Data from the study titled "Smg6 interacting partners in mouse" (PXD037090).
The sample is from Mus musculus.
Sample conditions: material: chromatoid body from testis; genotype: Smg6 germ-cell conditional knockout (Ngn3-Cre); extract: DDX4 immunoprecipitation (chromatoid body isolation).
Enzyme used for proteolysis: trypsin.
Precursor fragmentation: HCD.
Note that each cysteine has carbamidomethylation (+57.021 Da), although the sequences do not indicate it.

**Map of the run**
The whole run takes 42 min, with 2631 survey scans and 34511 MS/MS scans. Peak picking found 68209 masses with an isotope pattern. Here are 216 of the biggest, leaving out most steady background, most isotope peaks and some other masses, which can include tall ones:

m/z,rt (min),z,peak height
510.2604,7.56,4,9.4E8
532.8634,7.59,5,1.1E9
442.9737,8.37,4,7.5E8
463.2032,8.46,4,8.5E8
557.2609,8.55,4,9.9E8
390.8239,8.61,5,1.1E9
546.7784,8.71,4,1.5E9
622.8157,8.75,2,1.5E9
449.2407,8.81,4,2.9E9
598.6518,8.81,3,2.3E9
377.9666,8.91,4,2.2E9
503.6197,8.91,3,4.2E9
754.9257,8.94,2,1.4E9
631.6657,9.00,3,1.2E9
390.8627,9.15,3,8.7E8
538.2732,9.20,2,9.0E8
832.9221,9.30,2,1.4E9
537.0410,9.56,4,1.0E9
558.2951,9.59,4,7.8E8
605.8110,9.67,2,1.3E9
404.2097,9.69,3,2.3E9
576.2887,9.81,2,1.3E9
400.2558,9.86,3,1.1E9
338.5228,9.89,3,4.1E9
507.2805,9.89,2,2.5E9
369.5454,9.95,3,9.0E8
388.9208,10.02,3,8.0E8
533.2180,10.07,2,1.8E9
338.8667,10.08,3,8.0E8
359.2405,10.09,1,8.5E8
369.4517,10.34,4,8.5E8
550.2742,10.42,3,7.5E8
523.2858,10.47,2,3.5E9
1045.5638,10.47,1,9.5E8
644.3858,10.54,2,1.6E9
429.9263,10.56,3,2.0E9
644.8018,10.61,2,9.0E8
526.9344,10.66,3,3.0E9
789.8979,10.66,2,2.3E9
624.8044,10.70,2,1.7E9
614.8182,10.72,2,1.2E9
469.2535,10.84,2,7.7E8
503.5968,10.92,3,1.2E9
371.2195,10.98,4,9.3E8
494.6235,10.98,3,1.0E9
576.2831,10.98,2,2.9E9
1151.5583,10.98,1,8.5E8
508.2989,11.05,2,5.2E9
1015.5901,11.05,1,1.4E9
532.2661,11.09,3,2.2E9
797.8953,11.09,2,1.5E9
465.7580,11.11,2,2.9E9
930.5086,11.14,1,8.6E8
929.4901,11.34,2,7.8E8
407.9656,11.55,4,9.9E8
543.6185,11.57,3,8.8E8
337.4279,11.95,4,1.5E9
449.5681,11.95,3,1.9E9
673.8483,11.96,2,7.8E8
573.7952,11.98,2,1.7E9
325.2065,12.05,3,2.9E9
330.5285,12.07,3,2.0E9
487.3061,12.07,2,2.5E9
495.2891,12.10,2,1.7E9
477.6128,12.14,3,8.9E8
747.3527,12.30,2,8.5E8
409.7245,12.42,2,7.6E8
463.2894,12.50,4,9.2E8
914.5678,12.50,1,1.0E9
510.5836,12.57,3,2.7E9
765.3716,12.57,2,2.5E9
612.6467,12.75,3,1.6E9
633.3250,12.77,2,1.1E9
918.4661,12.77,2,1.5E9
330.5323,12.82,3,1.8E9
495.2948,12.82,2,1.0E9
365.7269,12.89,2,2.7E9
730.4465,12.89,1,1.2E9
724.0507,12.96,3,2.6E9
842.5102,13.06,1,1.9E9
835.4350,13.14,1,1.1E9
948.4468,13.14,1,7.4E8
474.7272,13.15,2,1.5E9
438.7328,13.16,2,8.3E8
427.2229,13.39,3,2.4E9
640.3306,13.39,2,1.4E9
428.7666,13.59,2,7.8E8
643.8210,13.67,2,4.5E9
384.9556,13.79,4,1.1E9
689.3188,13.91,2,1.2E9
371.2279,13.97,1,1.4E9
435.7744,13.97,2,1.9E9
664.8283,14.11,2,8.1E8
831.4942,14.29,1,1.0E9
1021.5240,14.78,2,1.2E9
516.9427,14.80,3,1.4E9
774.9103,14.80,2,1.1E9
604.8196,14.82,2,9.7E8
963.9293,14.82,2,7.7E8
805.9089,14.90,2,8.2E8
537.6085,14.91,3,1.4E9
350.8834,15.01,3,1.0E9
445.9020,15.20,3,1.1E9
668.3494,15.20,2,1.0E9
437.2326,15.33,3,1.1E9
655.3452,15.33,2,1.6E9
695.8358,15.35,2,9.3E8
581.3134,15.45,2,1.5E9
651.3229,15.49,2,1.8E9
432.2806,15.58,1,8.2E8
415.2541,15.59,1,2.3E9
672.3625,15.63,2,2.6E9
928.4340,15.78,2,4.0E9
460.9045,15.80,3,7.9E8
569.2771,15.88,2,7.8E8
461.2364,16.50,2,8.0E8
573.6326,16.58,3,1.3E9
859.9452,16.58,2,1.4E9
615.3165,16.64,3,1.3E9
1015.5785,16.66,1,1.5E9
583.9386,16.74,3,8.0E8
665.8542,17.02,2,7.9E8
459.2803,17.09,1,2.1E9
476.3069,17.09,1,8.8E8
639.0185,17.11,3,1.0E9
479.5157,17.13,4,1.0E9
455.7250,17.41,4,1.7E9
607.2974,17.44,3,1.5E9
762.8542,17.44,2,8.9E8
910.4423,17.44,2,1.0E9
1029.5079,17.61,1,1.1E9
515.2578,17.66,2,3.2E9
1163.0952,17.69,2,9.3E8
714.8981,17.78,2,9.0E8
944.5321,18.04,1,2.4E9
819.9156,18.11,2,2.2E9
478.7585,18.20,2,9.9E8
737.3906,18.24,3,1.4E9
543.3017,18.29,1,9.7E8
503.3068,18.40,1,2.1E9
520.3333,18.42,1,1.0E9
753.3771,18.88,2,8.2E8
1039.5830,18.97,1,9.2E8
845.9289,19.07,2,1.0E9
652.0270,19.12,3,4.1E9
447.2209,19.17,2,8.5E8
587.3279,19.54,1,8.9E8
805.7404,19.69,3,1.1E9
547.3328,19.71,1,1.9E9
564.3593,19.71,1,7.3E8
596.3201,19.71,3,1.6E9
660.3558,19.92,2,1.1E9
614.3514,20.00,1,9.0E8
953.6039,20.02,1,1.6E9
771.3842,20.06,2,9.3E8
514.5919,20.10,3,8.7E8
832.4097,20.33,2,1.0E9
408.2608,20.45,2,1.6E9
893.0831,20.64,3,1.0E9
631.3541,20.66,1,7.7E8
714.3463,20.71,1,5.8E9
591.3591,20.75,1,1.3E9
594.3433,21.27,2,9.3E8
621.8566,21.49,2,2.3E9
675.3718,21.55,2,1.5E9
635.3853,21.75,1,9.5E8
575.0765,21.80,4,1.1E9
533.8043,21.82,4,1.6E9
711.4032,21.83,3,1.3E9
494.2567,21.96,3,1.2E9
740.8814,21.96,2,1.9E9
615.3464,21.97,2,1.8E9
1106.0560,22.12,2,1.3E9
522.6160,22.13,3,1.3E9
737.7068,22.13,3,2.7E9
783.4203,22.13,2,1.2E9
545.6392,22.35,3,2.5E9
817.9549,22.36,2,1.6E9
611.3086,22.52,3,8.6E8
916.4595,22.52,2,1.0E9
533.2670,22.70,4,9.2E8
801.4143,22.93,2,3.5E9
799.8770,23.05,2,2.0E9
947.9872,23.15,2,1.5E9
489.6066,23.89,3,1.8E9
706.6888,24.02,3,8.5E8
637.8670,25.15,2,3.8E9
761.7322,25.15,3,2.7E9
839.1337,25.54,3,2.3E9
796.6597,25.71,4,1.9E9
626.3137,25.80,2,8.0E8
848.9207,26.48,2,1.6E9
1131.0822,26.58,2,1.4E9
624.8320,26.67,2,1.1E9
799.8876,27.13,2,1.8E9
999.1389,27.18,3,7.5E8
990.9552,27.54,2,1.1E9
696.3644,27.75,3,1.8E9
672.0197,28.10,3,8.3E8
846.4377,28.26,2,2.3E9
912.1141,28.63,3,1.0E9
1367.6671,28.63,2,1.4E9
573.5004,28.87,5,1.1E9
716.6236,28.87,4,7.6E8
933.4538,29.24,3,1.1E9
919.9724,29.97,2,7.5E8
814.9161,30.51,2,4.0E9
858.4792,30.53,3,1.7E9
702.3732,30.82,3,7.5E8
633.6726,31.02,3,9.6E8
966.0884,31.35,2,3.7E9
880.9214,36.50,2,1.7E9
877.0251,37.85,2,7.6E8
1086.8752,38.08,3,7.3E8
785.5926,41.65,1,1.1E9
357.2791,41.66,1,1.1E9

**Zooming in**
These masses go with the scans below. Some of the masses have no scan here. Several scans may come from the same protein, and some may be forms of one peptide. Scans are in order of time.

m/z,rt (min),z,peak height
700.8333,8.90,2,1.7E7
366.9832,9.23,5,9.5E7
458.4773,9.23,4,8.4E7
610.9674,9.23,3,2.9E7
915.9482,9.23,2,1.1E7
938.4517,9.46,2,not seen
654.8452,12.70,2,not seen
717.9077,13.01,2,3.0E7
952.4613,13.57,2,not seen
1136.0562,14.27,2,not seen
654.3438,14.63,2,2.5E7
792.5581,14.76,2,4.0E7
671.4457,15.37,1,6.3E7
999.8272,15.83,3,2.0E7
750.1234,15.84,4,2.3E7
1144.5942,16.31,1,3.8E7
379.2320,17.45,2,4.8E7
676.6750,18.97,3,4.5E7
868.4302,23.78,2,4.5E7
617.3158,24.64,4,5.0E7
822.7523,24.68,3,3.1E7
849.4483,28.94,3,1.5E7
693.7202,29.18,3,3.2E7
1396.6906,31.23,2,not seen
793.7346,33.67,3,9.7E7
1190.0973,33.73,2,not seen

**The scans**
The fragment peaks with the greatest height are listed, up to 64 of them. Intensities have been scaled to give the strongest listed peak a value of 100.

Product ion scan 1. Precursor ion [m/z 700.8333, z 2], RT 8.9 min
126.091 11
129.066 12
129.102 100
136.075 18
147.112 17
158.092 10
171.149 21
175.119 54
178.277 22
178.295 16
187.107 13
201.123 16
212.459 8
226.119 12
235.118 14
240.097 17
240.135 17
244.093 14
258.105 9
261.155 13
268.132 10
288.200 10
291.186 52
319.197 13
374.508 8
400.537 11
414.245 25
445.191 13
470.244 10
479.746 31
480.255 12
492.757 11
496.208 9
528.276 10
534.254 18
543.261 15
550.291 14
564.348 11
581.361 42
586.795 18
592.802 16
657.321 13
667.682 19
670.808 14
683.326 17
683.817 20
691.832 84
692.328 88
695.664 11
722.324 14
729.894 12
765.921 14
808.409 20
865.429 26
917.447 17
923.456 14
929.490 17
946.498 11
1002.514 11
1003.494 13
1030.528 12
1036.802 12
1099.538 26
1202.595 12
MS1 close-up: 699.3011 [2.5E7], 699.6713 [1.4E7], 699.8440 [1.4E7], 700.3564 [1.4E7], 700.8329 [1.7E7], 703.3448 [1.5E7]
Fragment assignments:
  175.119 y1 +R
  288.200 y2 +L
  581.361 y4 +HR
  543.261 y8++
  187.107 b2 +VS
  445.191 b4 +EE
  158.092 y1-NH3
  808.409 y6-NH3
  534.254 y8-H2O++
  691.832 prec-H2O++
  692.328 prec-H2O++ isotope
Suggested sequence: VSEEMEDHRLR
Estimated confidence: 0.99

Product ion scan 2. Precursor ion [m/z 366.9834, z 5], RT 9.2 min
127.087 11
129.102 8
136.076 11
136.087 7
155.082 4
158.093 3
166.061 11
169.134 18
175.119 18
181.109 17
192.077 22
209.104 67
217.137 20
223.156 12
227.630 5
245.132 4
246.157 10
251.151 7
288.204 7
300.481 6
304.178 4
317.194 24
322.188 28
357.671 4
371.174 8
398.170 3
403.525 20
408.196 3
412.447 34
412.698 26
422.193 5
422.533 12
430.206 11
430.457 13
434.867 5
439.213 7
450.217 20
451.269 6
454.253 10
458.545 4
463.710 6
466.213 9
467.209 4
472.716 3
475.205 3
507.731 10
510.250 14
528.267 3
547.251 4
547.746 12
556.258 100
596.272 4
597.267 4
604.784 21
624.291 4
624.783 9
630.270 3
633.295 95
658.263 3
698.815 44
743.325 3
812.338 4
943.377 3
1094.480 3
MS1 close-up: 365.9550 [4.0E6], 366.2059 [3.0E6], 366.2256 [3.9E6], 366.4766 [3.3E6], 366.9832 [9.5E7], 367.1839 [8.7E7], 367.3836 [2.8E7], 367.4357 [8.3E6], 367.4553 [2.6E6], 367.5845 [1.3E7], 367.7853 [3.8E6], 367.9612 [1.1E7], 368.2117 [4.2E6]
Fragment assignments:
  175.119 y1 +R
  246.157 y2 +A
  317.194 y3 +A
  454.253 y4 +H
  227.630 y4++
  743.325 y6 +CE
  450.217 y7++ +R
  300.481 y7+++
  507.731 y8++ +D
  556.258 y9++ +P
  371.174 y9+++
  604.784 y10++ +P
  403.525 y10+++
  633.295 y11++ +G
  422.533 y11+++
  698.815 y12++ +M
  466.213 y12+++
  322.188 b3 +IAH
  158.093 y1-NH3
  1094.480 y9-NH3
  547.251 y9-H2O++
  547.746 y9-NH3++
  596.272 y10-NH3++
  624.291 y11-H2O++
  624.783 y11-NH3++
  304.178 b3-H2O
  127.087 GP-CO internal
  155.082 GP internal
  181.109 AH-CO internal
  209.104 AH internal
  217.137 IM-CO internal
  223.156 HI-CO internal
  245.132 IM internal
  251.151 HI internal
  439.213 HIMG internal
  658.263 PDRCE internal
Suggested sequence: IAHIMGPPDRCEHAAR
Estimated confidence: 0.99

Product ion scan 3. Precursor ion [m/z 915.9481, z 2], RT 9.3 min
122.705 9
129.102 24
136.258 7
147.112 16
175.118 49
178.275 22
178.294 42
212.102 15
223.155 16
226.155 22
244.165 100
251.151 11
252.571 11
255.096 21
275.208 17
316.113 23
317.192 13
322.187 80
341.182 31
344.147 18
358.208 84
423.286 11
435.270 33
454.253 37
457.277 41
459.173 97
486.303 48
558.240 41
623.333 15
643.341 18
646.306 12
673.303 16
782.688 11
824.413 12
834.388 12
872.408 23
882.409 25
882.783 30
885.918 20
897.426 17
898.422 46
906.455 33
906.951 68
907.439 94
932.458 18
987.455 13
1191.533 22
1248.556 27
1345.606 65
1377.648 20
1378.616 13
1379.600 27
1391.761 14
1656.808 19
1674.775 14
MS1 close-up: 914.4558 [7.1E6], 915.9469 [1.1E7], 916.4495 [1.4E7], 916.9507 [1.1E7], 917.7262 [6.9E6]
The same neutral mass as scan 2, at another charge and at about the same time. Shared peaks include that scan's b3, y1, y3 and y4.
Fragment assignments:
  175.118 y1 +R
  317.192 y3 +AA
  454.253 y4 +H
  322.187 b3 +IAH
  435.270 b4 +I
  623.333 b6 +MG
  932.458 b9 +PPD
  1377.648 b12 +RCE
  882.409 y7-NH3
  1191.533 y10-NH3
  1248.556 y11-NH3
  1378.616 y12-H2O
  1379.600 y12-NH3
  906.951 prec-H2O++
  907.439 prec-NH3++
Suggested sequence: IAHIMGPPDRCEHAAR
Estimated confidence: 0.90

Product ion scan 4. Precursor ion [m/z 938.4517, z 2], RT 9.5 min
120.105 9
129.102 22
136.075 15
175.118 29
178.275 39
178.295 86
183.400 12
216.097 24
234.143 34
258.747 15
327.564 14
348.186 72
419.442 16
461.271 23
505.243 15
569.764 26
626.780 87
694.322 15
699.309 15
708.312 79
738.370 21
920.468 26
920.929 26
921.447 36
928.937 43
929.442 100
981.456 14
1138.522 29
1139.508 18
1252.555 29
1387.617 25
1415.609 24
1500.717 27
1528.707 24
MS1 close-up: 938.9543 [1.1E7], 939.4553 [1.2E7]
Fragment assignments:
  234.143 y2 +SK
  348.186 y3 +N
  461.271 y4 +L
  738.370 y6 +NY
  505.243 b9++
  1138.522 b10 +E
  569.764 b10++
  1252.555 b11 +N
  626.780 b11++
  1415.609 b12 +Y
  708.312 b12++
  1528.707 b13 +L
  129.102 y1-H2O
  699.309 b12-H2O++
  1500.717 a13
  929.442 prec-H2O++
  136.075 imm Y
Suggested sequence: RAHQESTQAENYLNSK
Estimated confidence: 0.90

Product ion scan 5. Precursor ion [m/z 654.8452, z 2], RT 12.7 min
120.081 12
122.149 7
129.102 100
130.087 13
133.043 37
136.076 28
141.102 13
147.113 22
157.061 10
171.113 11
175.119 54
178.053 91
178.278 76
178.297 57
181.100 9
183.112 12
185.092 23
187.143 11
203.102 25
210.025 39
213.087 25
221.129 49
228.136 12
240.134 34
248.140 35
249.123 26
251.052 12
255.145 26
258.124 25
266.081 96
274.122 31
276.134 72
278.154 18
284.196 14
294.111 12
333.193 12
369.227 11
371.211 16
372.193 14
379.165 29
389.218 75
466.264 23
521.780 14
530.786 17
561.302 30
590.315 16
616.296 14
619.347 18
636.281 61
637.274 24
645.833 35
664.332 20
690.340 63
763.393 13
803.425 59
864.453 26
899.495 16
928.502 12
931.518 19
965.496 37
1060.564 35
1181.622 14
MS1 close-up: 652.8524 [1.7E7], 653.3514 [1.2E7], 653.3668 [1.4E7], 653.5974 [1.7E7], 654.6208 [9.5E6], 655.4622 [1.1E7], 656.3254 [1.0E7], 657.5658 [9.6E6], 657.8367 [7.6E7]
Fragment assignments:
  175.119 y1 +R
  333.193 y3 +SA
  561.302 y5 +EV
  690.340 y6 +E
  803.425 y7 +I
  931.518 y8 +K
  466.264 y8++
  1060.564 y9 +E
  530.786 y9++
  249.123 b2 +TF
  619.347 b5 +EKI
  521.780 y9-H2O++
  221.129 a2
  645.833 prec-H2O++
  120.081 imm F
Suggested sequence: TFEKIEEVSAR
Estimated confidence: 0.99

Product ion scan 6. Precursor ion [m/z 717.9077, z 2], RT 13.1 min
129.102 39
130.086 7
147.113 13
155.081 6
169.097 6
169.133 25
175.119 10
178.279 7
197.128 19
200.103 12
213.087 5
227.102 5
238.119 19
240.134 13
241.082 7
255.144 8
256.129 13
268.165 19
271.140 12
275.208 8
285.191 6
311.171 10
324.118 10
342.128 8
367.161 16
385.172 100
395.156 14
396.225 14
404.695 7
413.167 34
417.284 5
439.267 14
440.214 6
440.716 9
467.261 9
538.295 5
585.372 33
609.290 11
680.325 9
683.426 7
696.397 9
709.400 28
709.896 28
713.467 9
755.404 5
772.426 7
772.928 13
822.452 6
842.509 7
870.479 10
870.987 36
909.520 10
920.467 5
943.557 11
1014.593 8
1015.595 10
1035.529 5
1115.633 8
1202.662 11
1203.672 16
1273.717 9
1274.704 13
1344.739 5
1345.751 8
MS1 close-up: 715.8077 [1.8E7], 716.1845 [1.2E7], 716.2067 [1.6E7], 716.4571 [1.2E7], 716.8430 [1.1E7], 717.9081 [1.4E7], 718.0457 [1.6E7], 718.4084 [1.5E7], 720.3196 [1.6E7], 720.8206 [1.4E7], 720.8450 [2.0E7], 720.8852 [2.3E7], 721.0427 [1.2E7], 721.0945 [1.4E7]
Fragment assignments:
  175.119 y1 +R
  585.372 y5
  255.144 y2-NH3
  709.400 prec-NH3++
  709.896 prec-NH3++ isotope
Suggested sequence: QLERPEPLVTPR
Estimated confidence: 0.60
Next best: another sequence or form (confidence 0.40)

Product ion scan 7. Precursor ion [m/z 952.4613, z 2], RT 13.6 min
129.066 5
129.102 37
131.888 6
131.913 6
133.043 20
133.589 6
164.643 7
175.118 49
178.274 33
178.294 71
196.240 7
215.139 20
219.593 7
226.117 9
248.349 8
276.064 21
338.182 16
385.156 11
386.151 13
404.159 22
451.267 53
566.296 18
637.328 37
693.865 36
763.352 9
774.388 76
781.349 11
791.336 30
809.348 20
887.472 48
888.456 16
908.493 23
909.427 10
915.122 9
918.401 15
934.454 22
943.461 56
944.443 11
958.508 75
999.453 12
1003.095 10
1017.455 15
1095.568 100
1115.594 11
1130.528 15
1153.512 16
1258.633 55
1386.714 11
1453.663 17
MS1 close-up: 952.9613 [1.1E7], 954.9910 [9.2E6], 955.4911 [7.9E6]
Fragment assignments:
  175.118 y1 +R
  338.182 y2 +Y
  451.267 y3 +I
  566.296 y4 +D
  637.328 y5 +A
  774.388 y6 +H
  887.472 y7 +I
  958.508 y8 +A
  1095.568 y9 +H
  1258.633 y10 +Y
  1386.714 y11 +K
  693.865 y11++
  809.348 b6
  1130.528 b9 +HAI
  1453.663 b12 +HAD
  385.156 b3-H2O
  791.336 b6-H2O
  215.139 a2
  781.349 a6
  943.461 prec-H2O++
  276.064 CD internal
  404.159 CDK internal
  133.043 imm C(cam)
Suggested sequence: EICDKYHAIHADIYR
Estimated confidence: 0.99

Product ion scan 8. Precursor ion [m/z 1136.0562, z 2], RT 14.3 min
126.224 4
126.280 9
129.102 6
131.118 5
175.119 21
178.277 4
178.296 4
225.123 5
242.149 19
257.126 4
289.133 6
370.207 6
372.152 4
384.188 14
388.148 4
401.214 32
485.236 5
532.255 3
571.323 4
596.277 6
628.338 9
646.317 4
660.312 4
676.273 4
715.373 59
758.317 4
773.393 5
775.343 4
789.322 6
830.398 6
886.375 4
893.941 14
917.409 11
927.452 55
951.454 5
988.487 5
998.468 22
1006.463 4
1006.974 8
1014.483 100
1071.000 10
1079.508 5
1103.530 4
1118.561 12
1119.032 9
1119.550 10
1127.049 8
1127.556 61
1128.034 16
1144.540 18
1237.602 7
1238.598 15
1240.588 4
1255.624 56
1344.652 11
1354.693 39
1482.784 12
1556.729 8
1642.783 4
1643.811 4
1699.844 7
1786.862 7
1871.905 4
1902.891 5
Fragment assignments:
  175.119 y1 +R
  401.214 y3 +PE
  571.323 y5 +GL
  628.338 y6 +G
  715.373 y7 +S
  830.398 y8 +D
  927.452 y9 +P
  1014.483 y10 +S
  1127.556 y11 +I
  1255.624 y12 +Q
  1354.693 y13 +V
  1482.784 y14 +K
  1699.844 y16 +GC
  1786.862 y17 +S
  893.941 y17++
  951.454 y18++ +D
  1079.508 y20++ +QQ
  242.149 b2 +IQ
  370.207 b3 +Q
  485.236 b4 +D
  789.322 b7 +SGC
  917.409 b8 +K
  1144.540 b10 +VQ
  1344.652 b12 +IS
  1556.729 b14 +PD
  384.188 y3-NH3
  1237.602 y12-H2O
  1238.598 y12-NH3
  1006.974 y19-NH3++
  1071.000 y20-NH3++
  225.123 b2-NH3
  998.468 b9-H2O
  1240.588 b11-NH3
  1127.049 prec-H2O++
  257.126 QQ internal
  289.133 CK internal
  372.152 QQD internal
  388.148 QDSG internal
Suggested sequence: IQQDSGCKVQISPDSGGLPER
Estimated confidence: 0.99

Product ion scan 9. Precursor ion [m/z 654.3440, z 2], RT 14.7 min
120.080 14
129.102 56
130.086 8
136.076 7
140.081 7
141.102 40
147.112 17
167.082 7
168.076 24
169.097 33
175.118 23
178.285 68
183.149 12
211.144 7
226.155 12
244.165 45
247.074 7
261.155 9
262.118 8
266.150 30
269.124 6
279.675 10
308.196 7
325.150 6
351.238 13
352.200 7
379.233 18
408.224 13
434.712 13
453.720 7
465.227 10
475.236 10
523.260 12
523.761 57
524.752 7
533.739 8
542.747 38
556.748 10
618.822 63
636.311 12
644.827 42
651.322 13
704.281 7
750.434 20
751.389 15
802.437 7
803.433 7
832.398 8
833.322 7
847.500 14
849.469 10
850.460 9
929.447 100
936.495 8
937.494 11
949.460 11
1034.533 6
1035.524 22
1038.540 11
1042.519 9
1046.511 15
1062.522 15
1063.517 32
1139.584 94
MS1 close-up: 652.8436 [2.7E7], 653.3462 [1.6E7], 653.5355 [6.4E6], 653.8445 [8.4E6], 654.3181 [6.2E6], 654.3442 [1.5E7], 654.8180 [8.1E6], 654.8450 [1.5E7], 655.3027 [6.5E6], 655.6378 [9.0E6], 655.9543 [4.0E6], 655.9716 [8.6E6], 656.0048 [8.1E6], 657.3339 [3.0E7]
Fragment assignments:
  175.118 y1 +R
  832.398 y8
  929.447 y9 +P
  465.227 y9++
  1139.584 y11 +PL
  618.822 y12++ +P
  169.097 b2 +AP
  266.150 b3 +P
  379.233 b4 +L
  352.200 y3-NH3
  141.102 a2
  351.238 a4
  308.196 PPL internal
Suggested sequence: APPLPSSSMAPPR
Estimated confidence: 0.99

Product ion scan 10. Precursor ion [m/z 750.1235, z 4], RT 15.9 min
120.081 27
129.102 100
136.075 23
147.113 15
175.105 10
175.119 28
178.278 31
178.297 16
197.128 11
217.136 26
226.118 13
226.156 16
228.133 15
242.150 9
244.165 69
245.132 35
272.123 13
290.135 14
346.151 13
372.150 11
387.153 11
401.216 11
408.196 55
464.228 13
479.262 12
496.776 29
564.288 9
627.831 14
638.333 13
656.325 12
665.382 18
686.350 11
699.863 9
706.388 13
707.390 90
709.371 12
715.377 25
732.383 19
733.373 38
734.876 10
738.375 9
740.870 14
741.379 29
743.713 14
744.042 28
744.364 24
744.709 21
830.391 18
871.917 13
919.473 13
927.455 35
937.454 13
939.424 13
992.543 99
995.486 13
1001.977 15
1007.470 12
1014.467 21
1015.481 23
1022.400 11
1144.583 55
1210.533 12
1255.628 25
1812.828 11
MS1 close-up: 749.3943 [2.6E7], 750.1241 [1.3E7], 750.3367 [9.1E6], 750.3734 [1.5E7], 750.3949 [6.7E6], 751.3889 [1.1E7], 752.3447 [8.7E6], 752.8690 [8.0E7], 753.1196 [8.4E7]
Compared with scan 8, this peptide measures about 726.37 Da heavier. The peaks in common include scan 8's y1, y3, y7, y8, y9, y10 and y12.
Fragment assignments:
  175.119 y1 +R
  401.216 y3 +PE
  715.377 y7
  830.391 y8 +D
  927.455 y9 +P
  464.228 y9++
  1014.467 y10 +S
  564.288 y11++ +I
  1255.628 y12 +Q
  1015.481 y19++
  372.150 b4
  871.917 b16++
  733.373 y14-NH3++
  709.371 b7-H2O
Suggested sequence: GGEQINKIQQDSGCKVQISPDSGGLPER
Estimated confidence: 0.90

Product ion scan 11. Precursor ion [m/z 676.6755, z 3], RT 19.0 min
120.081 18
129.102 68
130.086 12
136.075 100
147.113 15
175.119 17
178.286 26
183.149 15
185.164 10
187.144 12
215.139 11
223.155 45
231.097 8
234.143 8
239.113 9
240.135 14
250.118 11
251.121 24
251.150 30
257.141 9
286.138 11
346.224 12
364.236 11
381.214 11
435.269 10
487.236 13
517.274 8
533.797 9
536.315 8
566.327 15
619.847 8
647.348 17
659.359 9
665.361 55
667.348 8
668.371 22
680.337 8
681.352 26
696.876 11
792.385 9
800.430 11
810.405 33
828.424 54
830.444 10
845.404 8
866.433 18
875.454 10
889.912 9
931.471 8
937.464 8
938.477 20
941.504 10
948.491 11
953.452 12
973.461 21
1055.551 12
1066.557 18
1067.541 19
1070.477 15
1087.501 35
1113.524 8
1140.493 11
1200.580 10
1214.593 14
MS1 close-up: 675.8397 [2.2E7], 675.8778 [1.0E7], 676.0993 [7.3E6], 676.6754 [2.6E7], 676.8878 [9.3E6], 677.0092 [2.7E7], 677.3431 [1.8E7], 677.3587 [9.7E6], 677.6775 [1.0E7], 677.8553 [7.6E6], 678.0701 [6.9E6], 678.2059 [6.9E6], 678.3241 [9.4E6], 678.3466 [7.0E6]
Fragment assignments:
  147.113 y1 +K
  234.143 y2 +S
  381.214 y3 +F
  566.327 y5 +GK
  681.352 y6 +D
  810.405 y7 +E
  973.461 y8 +Y
  487.236 y8++
  1087.501 y9 +N
  1200.580 y10 +L
  251.150 b2 +HI
  364.236 b3 +I
  435.269 b4 +A
  536.315 b5 +T
  665.361 b6 +E
  828.424 b7 +Y
  941.504 b8 +L
  1055.551 b9 +N
  129.102 y1-H2O
  130.086 y1-NH3
  792.385 y7-H2O
  1070.477 y9-NH3
  937.464 y16-NH3++
  346.224 b3-H2O
  647.348 b6-H2O
  223.155 a2
  800.430 a7
  231.097 TE internal
  120.081 imm F
  136.075 imm Y
Suggested sequence: HIIATEYLNYEDGKFSK
Estimated confidence: 0.99

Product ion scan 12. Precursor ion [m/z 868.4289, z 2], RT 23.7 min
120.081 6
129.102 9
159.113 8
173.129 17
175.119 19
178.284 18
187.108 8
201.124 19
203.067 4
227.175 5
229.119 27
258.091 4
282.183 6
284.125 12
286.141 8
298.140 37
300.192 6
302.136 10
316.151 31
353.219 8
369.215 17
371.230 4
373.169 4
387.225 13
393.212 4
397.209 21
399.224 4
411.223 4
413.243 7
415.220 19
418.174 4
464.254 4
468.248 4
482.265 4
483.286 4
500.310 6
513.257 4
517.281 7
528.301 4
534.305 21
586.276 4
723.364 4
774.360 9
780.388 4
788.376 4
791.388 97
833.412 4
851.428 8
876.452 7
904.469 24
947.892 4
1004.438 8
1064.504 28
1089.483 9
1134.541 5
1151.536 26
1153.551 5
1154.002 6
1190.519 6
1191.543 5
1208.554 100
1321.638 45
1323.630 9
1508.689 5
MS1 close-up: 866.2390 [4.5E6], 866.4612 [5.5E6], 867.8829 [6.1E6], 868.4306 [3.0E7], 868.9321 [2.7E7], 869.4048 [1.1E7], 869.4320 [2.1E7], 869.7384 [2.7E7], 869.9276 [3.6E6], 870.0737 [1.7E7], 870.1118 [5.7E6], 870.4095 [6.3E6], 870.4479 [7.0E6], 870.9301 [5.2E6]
Fragment assignments:
  175.119 y1 +R
  534.305 y4 +PYV
  791.388 y6 +PC
  904.469 y7 +L
  1064.504 y8 +C
  1151.536 y9 +S
  1208.554 y10 +G
  1321.638 y11 +L
  229.119 b2 +LD
  316.151 b3 +S
  415.220 b4 +V
  528.301 b5 +L
  517.281 y4-NH3
  774.360 y6-NH3
  298.140 b3-H2O
  397.209 b4-H2O
  201.124 a2
  387.225 a4
  500.310 a5
  159.113 SV-CO internal
  187.108 SV internal
  203.067 DS internal
  258.091 PC internal
  282.183 SVL-H2O internal
  284.125 DSV-H2O internal
  300.192 SVL internal
  302.136 DSV internal
  418.174 LGSC internal
Suggested sequence: LDSVLGSCLPCPYVR
Estimated confidence: 0.99

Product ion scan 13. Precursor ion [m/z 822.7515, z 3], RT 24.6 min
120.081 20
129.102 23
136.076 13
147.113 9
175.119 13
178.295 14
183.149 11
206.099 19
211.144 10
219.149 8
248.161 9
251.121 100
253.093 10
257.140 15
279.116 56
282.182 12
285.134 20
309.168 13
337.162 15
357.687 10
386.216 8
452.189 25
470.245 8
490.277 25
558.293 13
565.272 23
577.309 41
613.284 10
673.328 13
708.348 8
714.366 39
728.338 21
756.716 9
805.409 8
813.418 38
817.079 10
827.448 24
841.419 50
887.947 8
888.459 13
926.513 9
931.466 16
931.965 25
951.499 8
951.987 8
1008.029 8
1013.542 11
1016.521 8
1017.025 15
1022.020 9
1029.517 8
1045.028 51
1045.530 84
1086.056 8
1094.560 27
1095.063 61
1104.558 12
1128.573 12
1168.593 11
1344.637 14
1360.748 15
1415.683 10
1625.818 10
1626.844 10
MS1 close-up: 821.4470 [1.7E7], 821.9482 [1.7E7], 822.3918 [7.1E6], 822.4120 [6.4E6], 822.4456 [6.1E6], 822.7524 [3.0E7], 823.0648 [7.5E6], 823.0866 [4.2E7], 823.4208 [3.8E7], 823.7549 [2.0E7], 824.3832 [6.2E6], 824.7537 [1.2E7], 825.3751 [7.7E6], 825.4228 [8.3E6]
Fragment assignments:
  175.119 y1 +R
  490.277 y4 +PAF
  577.309 y5 +S
  714.366 y6 +H
  357.687 y6++
  827.448 y7 +L
  926.513 y8 +V
  1013.542 y9 +S
  1128.573 y10 +D
  1344.637 y12 +SE
  1415.683 y13 +A
  708.348 y13++
  1625.818 y15 +PL
  813.418 y15++
  951.499 y17++ +YL
  1008.029 y18++ +I
  337.162 b4
  452.189 b5 +D
  565.272 b6 +I
  728.338 b7 +Y
  841.419 b8 +L
  309.168 a4
  817.079 prec-NH3+++
  282.182 PLA internal
  613.284 PLASED internal
  120.081 imm F
  136.076 imm Y
Suggested sequence: GAAHDIYLPLASEDSVLHSPAFR
Estimated confidence: 0.99

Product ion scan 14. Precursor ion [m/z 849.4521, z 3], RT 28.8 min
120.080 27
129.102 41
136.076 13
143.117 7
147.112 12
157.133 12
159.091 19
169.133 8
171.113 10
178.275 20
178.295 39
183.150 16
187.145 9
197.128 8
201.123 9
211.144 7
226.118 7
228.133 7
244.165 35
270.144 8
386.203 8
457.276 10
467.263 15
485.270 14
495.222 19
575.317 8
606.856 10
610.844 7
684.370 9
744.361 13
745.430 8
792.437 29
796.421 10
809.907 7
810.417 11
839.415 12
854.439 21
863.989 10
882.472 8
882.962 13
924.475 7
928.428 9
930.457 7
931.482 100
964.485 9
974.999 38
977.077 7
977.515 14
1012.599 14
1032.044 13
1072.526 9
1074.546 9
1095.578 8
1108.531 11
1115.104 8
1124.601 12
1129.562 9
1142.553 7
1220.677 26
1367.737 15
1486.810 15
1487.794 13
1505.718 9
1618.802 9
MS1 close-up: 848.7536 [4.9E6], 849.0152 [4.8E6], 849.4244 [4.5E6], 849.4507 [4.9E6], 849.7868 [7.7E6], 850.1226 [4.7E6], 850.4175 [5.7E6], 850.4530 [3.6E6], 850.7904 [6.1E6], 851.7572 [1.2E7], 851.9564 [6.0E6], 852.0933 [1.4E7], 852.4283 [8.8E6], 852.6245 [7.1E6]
Fragment assignments:
  147.112 y1 +K
  244.165 y2 +P
  575.317 y5 +SML
  745.430 y7 +GL
  882.472 y8 +H
  1220.677 y12
  610.844 y12++
  1367.737 y13 +F
  684.370 y13++
  854.439 y17++
  882.962 y18++ +G
  931.482 y19++ +P
  974.999 y20++ +S
  1124.601 y23++ +SVL
  386.203 b5
  485.270 b6 +V
  129.102 y1-H2O
  467.263 b6-H2O
  977.515 b22-H2O++
  157.133 a2
  457.276 a6
  143.117 LG-CO internal
  171.113 LG internal
  183.150 LP-CO internal
  201.123 LS internal
  211.144 LP internal
  226.118 GPA internal
  228.133 LGG internal
  495.222 PGPAGD internal
  120.080 imm F
Suggested sequence: ALGGSVLSPGPAGDFPGALHGLSMLPK
Estimated confidence: 0.99

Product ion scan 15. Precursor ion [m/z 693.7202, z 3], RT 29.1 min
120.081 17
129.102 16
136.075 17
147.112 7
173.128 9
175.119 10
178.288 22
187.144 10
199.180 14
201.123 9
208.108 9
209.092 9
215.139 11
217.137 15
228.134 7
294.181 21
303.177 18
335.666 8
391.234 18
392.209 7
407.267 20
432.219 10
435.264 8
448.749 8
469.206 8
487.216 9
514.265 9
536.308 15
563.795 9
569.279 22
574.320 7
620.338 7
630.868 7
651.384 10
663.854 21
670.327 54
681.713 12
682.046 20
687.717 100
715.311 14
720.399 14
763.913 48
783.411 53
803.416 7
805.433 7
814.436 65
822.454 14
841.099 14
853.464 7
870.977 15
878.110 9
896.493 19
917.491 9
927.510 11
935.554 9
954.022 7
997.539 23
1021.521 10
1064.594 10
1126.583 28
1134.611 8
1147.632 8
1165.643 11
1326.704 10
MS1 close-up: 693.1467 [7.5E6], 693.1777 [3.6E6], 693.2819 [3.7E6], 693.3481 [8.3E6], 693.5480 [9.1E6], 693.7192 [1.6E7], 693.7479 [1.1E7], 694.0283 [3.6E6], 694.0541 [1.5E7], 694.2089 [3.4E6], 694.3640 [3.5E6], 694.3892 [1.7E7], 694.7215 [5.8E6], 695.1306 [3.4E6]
Fragment assignments:
  175.119 y1 +R
  303.177 y2 +Q
  432.219 y3 +E
  569.279 y4 +H
  670.327 y5 +T
  335.666 y5++
  783.411 y6 +L
  392.209 y6++
  896.493 y7 +I
  448.749 y7++
  997.539 y8 +T
  1126.583 y9 +E
  563.795 y9++
  620.338 y10++ +I
  1326.704 y11 +S
  663.854 y11++
  720.399 y12++ +L
  763.913 y13++ +S
  814.436 y14++ +T
  870.977 y15++ +L
  805.433 y14-H2O++
  208.108 b2-H2O
  209.092 b2-NH3
  435.264 b4-NH3
  536.308 b5-NH3
  935.554 b9-H2O
  1064.594 b10-H2O
  1165.643 b11-H2O
  687.717 prec-H2O+++
  173.128 SL-CO internal
  187.144 LT-CO internal
  201.123 SL internal
  215.139 LT internal
Suggested sequence: QPLLTSLSIETILTHEQR
Estimated confidence: 0.99

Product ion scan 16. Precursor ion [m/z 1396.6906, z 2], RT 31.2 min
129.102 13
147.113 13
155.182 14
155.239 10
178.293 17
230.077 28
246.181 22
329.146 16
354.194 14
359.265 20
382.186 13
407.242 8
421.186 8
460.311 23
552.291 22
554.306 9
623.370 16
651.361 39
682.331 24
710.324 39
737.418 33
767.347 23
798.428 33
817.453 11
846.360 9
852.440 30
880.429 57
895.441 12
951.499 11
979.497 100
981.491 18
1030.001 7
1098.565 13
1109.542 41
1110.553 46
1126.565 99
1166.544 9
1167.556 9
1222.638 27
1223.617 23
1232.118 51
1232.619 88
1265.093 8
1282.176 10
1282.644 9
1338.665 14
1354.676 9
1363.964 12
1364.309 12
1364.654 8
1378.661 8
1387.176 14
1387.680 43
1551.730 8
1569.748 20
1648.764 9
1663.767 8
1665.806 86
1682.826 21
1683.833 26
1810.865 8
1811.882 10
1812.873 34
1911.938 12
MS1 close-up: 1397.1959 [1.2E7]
Fragment assignments:
  147.113 y1 +K
  246.181 y2 +V
  359.265 y3 +L
  460.311 y4 +T
  623.370 y5 +Y
  737.418 y6 +N
  852.440 y7 +D
  981.491 y8 +E
  1109.542 y10 +GA
  1222.638 y11 +L
  1665.806 y15
  1812.873 y16 +F
  1911.938 y17 +V
  1232.118 y22++
  1338.665 y24++ +NV
  230.077 b2 +DN
  329.146 b3 +V
  710.324 b6 +PFH
  767.347 b7 +G
  880.429 b8 +L
  979.497 b9 +V
  1126.565 b10 +F
  1223.617 b11 +P
  1569.748 b14 +CSV
  1682.826 b15 +L
  1810.865 b17 +GA
  1166.544 b21++
  129.102 y1-H2O
  1648.764 y15-NH3
  1551.730 b14-H2O
  1265.093 b23-NH3++
  682.331 a6
  951.499 a9
  1098.565 a10
  1387.176 prec-H2O++
  1387.680 prec-NH3++
  382.186 PFH internal
  407.242 HGLV internal
  552.291 PFHGL internal
  651.361 PFHGLV internal
  1110.553 y10 isotope
  1232.619 y22++ isotope
  1683.833 b15 isotope
  1811.882 b17 isotope
Suggested sequence: DNVPFHGLVFPCSVLGAEDNYTLVK as its M+1 isotope
Estimated confidence: 0.99

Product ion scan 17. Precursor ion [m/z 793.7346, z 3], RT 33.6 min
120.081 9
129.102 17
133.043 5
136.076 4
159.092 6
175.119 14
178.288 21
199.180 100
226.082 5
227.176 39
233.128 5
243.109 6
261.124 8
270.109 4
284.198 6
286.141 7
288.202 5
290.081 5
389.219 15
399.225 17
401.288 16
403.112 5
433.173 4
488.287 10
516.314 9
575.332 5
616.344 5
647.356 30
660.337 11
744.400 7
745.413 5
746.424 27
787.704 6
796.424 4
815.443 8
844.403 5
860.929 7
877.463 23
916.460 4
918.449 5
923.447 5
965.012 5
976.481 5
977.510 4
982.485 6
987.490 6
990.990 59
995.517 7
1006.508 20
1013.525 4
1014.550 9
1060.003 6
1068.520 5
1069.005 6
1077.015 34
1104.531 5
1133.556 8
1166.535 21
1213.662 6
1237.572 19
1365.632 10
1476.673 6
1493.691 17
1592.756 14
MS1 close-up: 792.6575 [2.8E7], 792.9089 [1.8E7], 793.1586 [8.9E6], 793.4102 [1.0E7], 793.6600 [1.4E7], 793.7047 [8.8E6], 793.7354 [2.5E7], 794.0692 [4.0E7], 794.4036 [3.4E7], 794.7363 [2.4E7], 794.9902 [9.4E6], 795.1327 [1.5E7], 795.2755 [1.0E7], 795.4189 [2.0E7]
Fragment assignments:
  175.119 y1 +R
  288.202 y2 +L
  401.288 y3 +I
  516.314 y4 +D
  647.356 y5 +M
  746.424 y6 +V
  877.463 y7 +M
  1006.508 y8 +E
  1166.535 y9 +C
  1237.572 y10 +A
  1365.632 y11 +Q
  1493.691 y12 +Q
  1592.756 y13 +V
  860.929 y14++ +K
  990.990 y16++ +PY
  1077.015 y18++ +GD
  1133.556 y19++ +I
  227.176 b2 +II
  284.198 b3 +G
  399.225 b4 +D
  1213.662 b11
  1476.673 y12-NH3
  982.485 y16-NH3++
  923.447 b16-H2O++
  199.180 a2
  233.128 PY-CO internal
  261.124 PY internal
  270.109 GDP internal
  286.141 IGD internal
  290.081 CE internal
  389.219 PYK internal
  433.173 GDPY internal
  488.287 PYKV internal
  616.344 PYKVQ internal
  744.400 PYKVQQ internal
  133.043 imm C(cam)
  136.076 imm Y
Suggested sequence: IIGDPYKVQQACEMVMDILR
Estimated confidence: 0.99

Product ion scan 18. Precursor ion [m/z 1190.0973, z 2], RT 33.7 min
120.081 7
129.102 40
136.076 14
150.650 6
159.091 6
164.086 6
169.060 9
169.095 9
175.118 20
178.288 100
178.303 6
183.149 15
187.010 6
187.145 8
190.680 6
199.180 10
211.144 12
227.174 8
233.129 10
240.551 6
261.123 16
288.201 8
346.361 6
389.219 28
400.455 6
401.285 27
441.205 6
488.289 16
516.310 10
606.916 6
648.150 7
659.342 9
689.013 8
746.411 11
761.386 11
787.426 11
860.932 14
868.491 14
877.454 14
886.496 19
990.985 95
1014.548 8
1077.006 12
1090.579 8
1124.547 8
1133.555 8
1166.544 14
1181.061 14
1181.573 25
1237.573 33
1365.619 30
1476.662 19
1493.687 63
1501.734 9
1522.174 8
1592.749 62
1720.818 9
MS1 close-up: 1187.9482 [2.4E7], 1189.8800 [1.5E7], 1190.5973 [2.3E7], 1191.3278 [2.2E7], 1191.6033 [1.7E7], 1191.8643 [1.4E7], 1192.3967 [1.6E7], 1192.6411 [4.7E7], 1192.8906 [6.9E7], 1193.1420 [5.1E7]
The same neutral mass as scan 17, at another charge and at about the same time. Shared peaks include scan 17's y10, y11, y12, y13, y14++, y16++, y18++ and y19++.
Fragment assignments:
  175.118 y1 +R
  288.201 y2 +L
  401.285 y3 +I
  516.310 y4 +D
  746.411 y6 +VM
  877.454 y7 +M
  1166.544 y9 +CE
  1237.573 y10 +A
  1365.619 y11 +Q
  1493.687 y12 +Q
  1592.749 y13 +V
  1720.818 y14 +K
  860.932 y14++
  990.985 y16++ +PY
  1077.006 y18++ +GD
  1133.555 y19++ +I
  227.174 b2 +II
  659.342 b6
  787.426 b7 +K
  886.496 b8 +V
  1014.548 b9 +Q
  1476.662 y12-NH3
  1124.547 y19-H2O++
  868.491 b8-H2O
  199.180 a2
  1181.573 prec-NH3++
  233.129 PY-CO internal
  261.123 PY internal
  389.219 PYK internal
  136.076 imm Y
Suggested sequence: IIGDPYKVQQACEMVMDILR
Estimated confidence: 0.99

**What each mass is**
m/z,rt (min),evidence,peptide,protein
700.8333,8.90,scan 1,VSEEMEDHRLR,Ift43
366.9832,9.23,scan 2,IAHIMGPPDRCEHAAR,Khsrp
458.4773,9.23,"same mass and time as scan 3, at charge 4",IAHIMGPPDRCEHAAR,Khsrp
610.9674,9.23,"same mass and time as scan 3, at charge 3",IAHIMGPPDRCEHAAR,Khsrp
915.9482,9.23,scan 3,IAHIMGPPDRCEHAAR,Khsrp
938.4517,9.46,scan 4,RAHQESTQAENYLNSK,Ift43
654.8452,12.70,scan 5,TFEKIEEVSAR,Lig1
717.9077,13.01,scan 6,QLERPEPLVTPR (uncertain),"Adad2, if the peptide is right"
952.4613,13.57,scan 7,EICDKYHAIHADIYR,Mars1
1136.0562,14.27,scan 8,IQQDSGCKVQISPDSGGLPER,Khsrp
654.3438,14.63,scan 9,APPLPSSSMAPPR,Acot7
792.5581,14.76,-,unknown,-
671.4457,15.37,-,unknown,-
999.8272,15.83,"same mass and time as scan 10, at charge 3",GGEQINKIQQDSGCKVQISPDSGGLPER,Khsrp
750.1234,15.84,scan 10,GGEQINKIQQDSGCKVQISPDSGGLPER,Khsrp
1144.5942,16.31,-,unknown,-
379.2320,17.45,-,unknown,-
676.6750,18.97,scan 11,HIIATEYLNYEDGKFSK,Mars1
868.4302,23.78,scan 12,LDSVLGSCLPCPYVR,Adad2
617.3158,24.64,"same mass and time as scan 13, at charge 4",GAAHDIYLPLASEDSVLHSPAFR,Adad2
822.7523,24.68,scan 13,GAAHDIYLPLASEDSVLHSPAFR,Adad2
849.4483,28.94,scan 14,ALGGSVLSPGPAGDFPGALHGLSMLPK,Adad2
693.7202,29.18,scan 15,QPLLTSLSIETILTHEQR,Adad2
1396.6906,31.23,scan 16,DNVPFHGLVFPCSVLGAEDNYTLVK as its M+1 isotope,Mars1
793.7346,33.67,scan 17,IIGDPYKVQQACEMVMDILR,Khsrp
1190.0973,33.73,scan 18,IIGDPYKVQQACEMVMDILR,Khsrp

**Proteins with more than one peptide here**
- Scans 1 and 4: 2 peptides of Intraflagellar transport protein 43 homolog (Ift43, Q9DA69). These scans cover residues 25-40 and 76-86 of its 206 residues.
- Scans 2, 3, 8, 10, 17 and 18: 4 peptides of Far upstream element-binding protein 2 (Khsrp, Q3U0V1). These scans cover residues 164-191, 286-305 and 370-385 of its 748 residues.
- Scans 7, 11 and 16: 3 peptides of Methionine--tRNA ligase, cytoplasmic (Mars1, Q68FL6). These scans cover residues 333-347 and 557-598 of its 902 residues.
- Scans 12, 13, 14 and 15: 4 peptides of Adenosine deaminase domain-containing protein 2 (Adad2, Q9D5P4). These scans cover residues 61-87, 172-189, 323-345 and 425-439 of its 561 residues. Scan 6 may belong here too.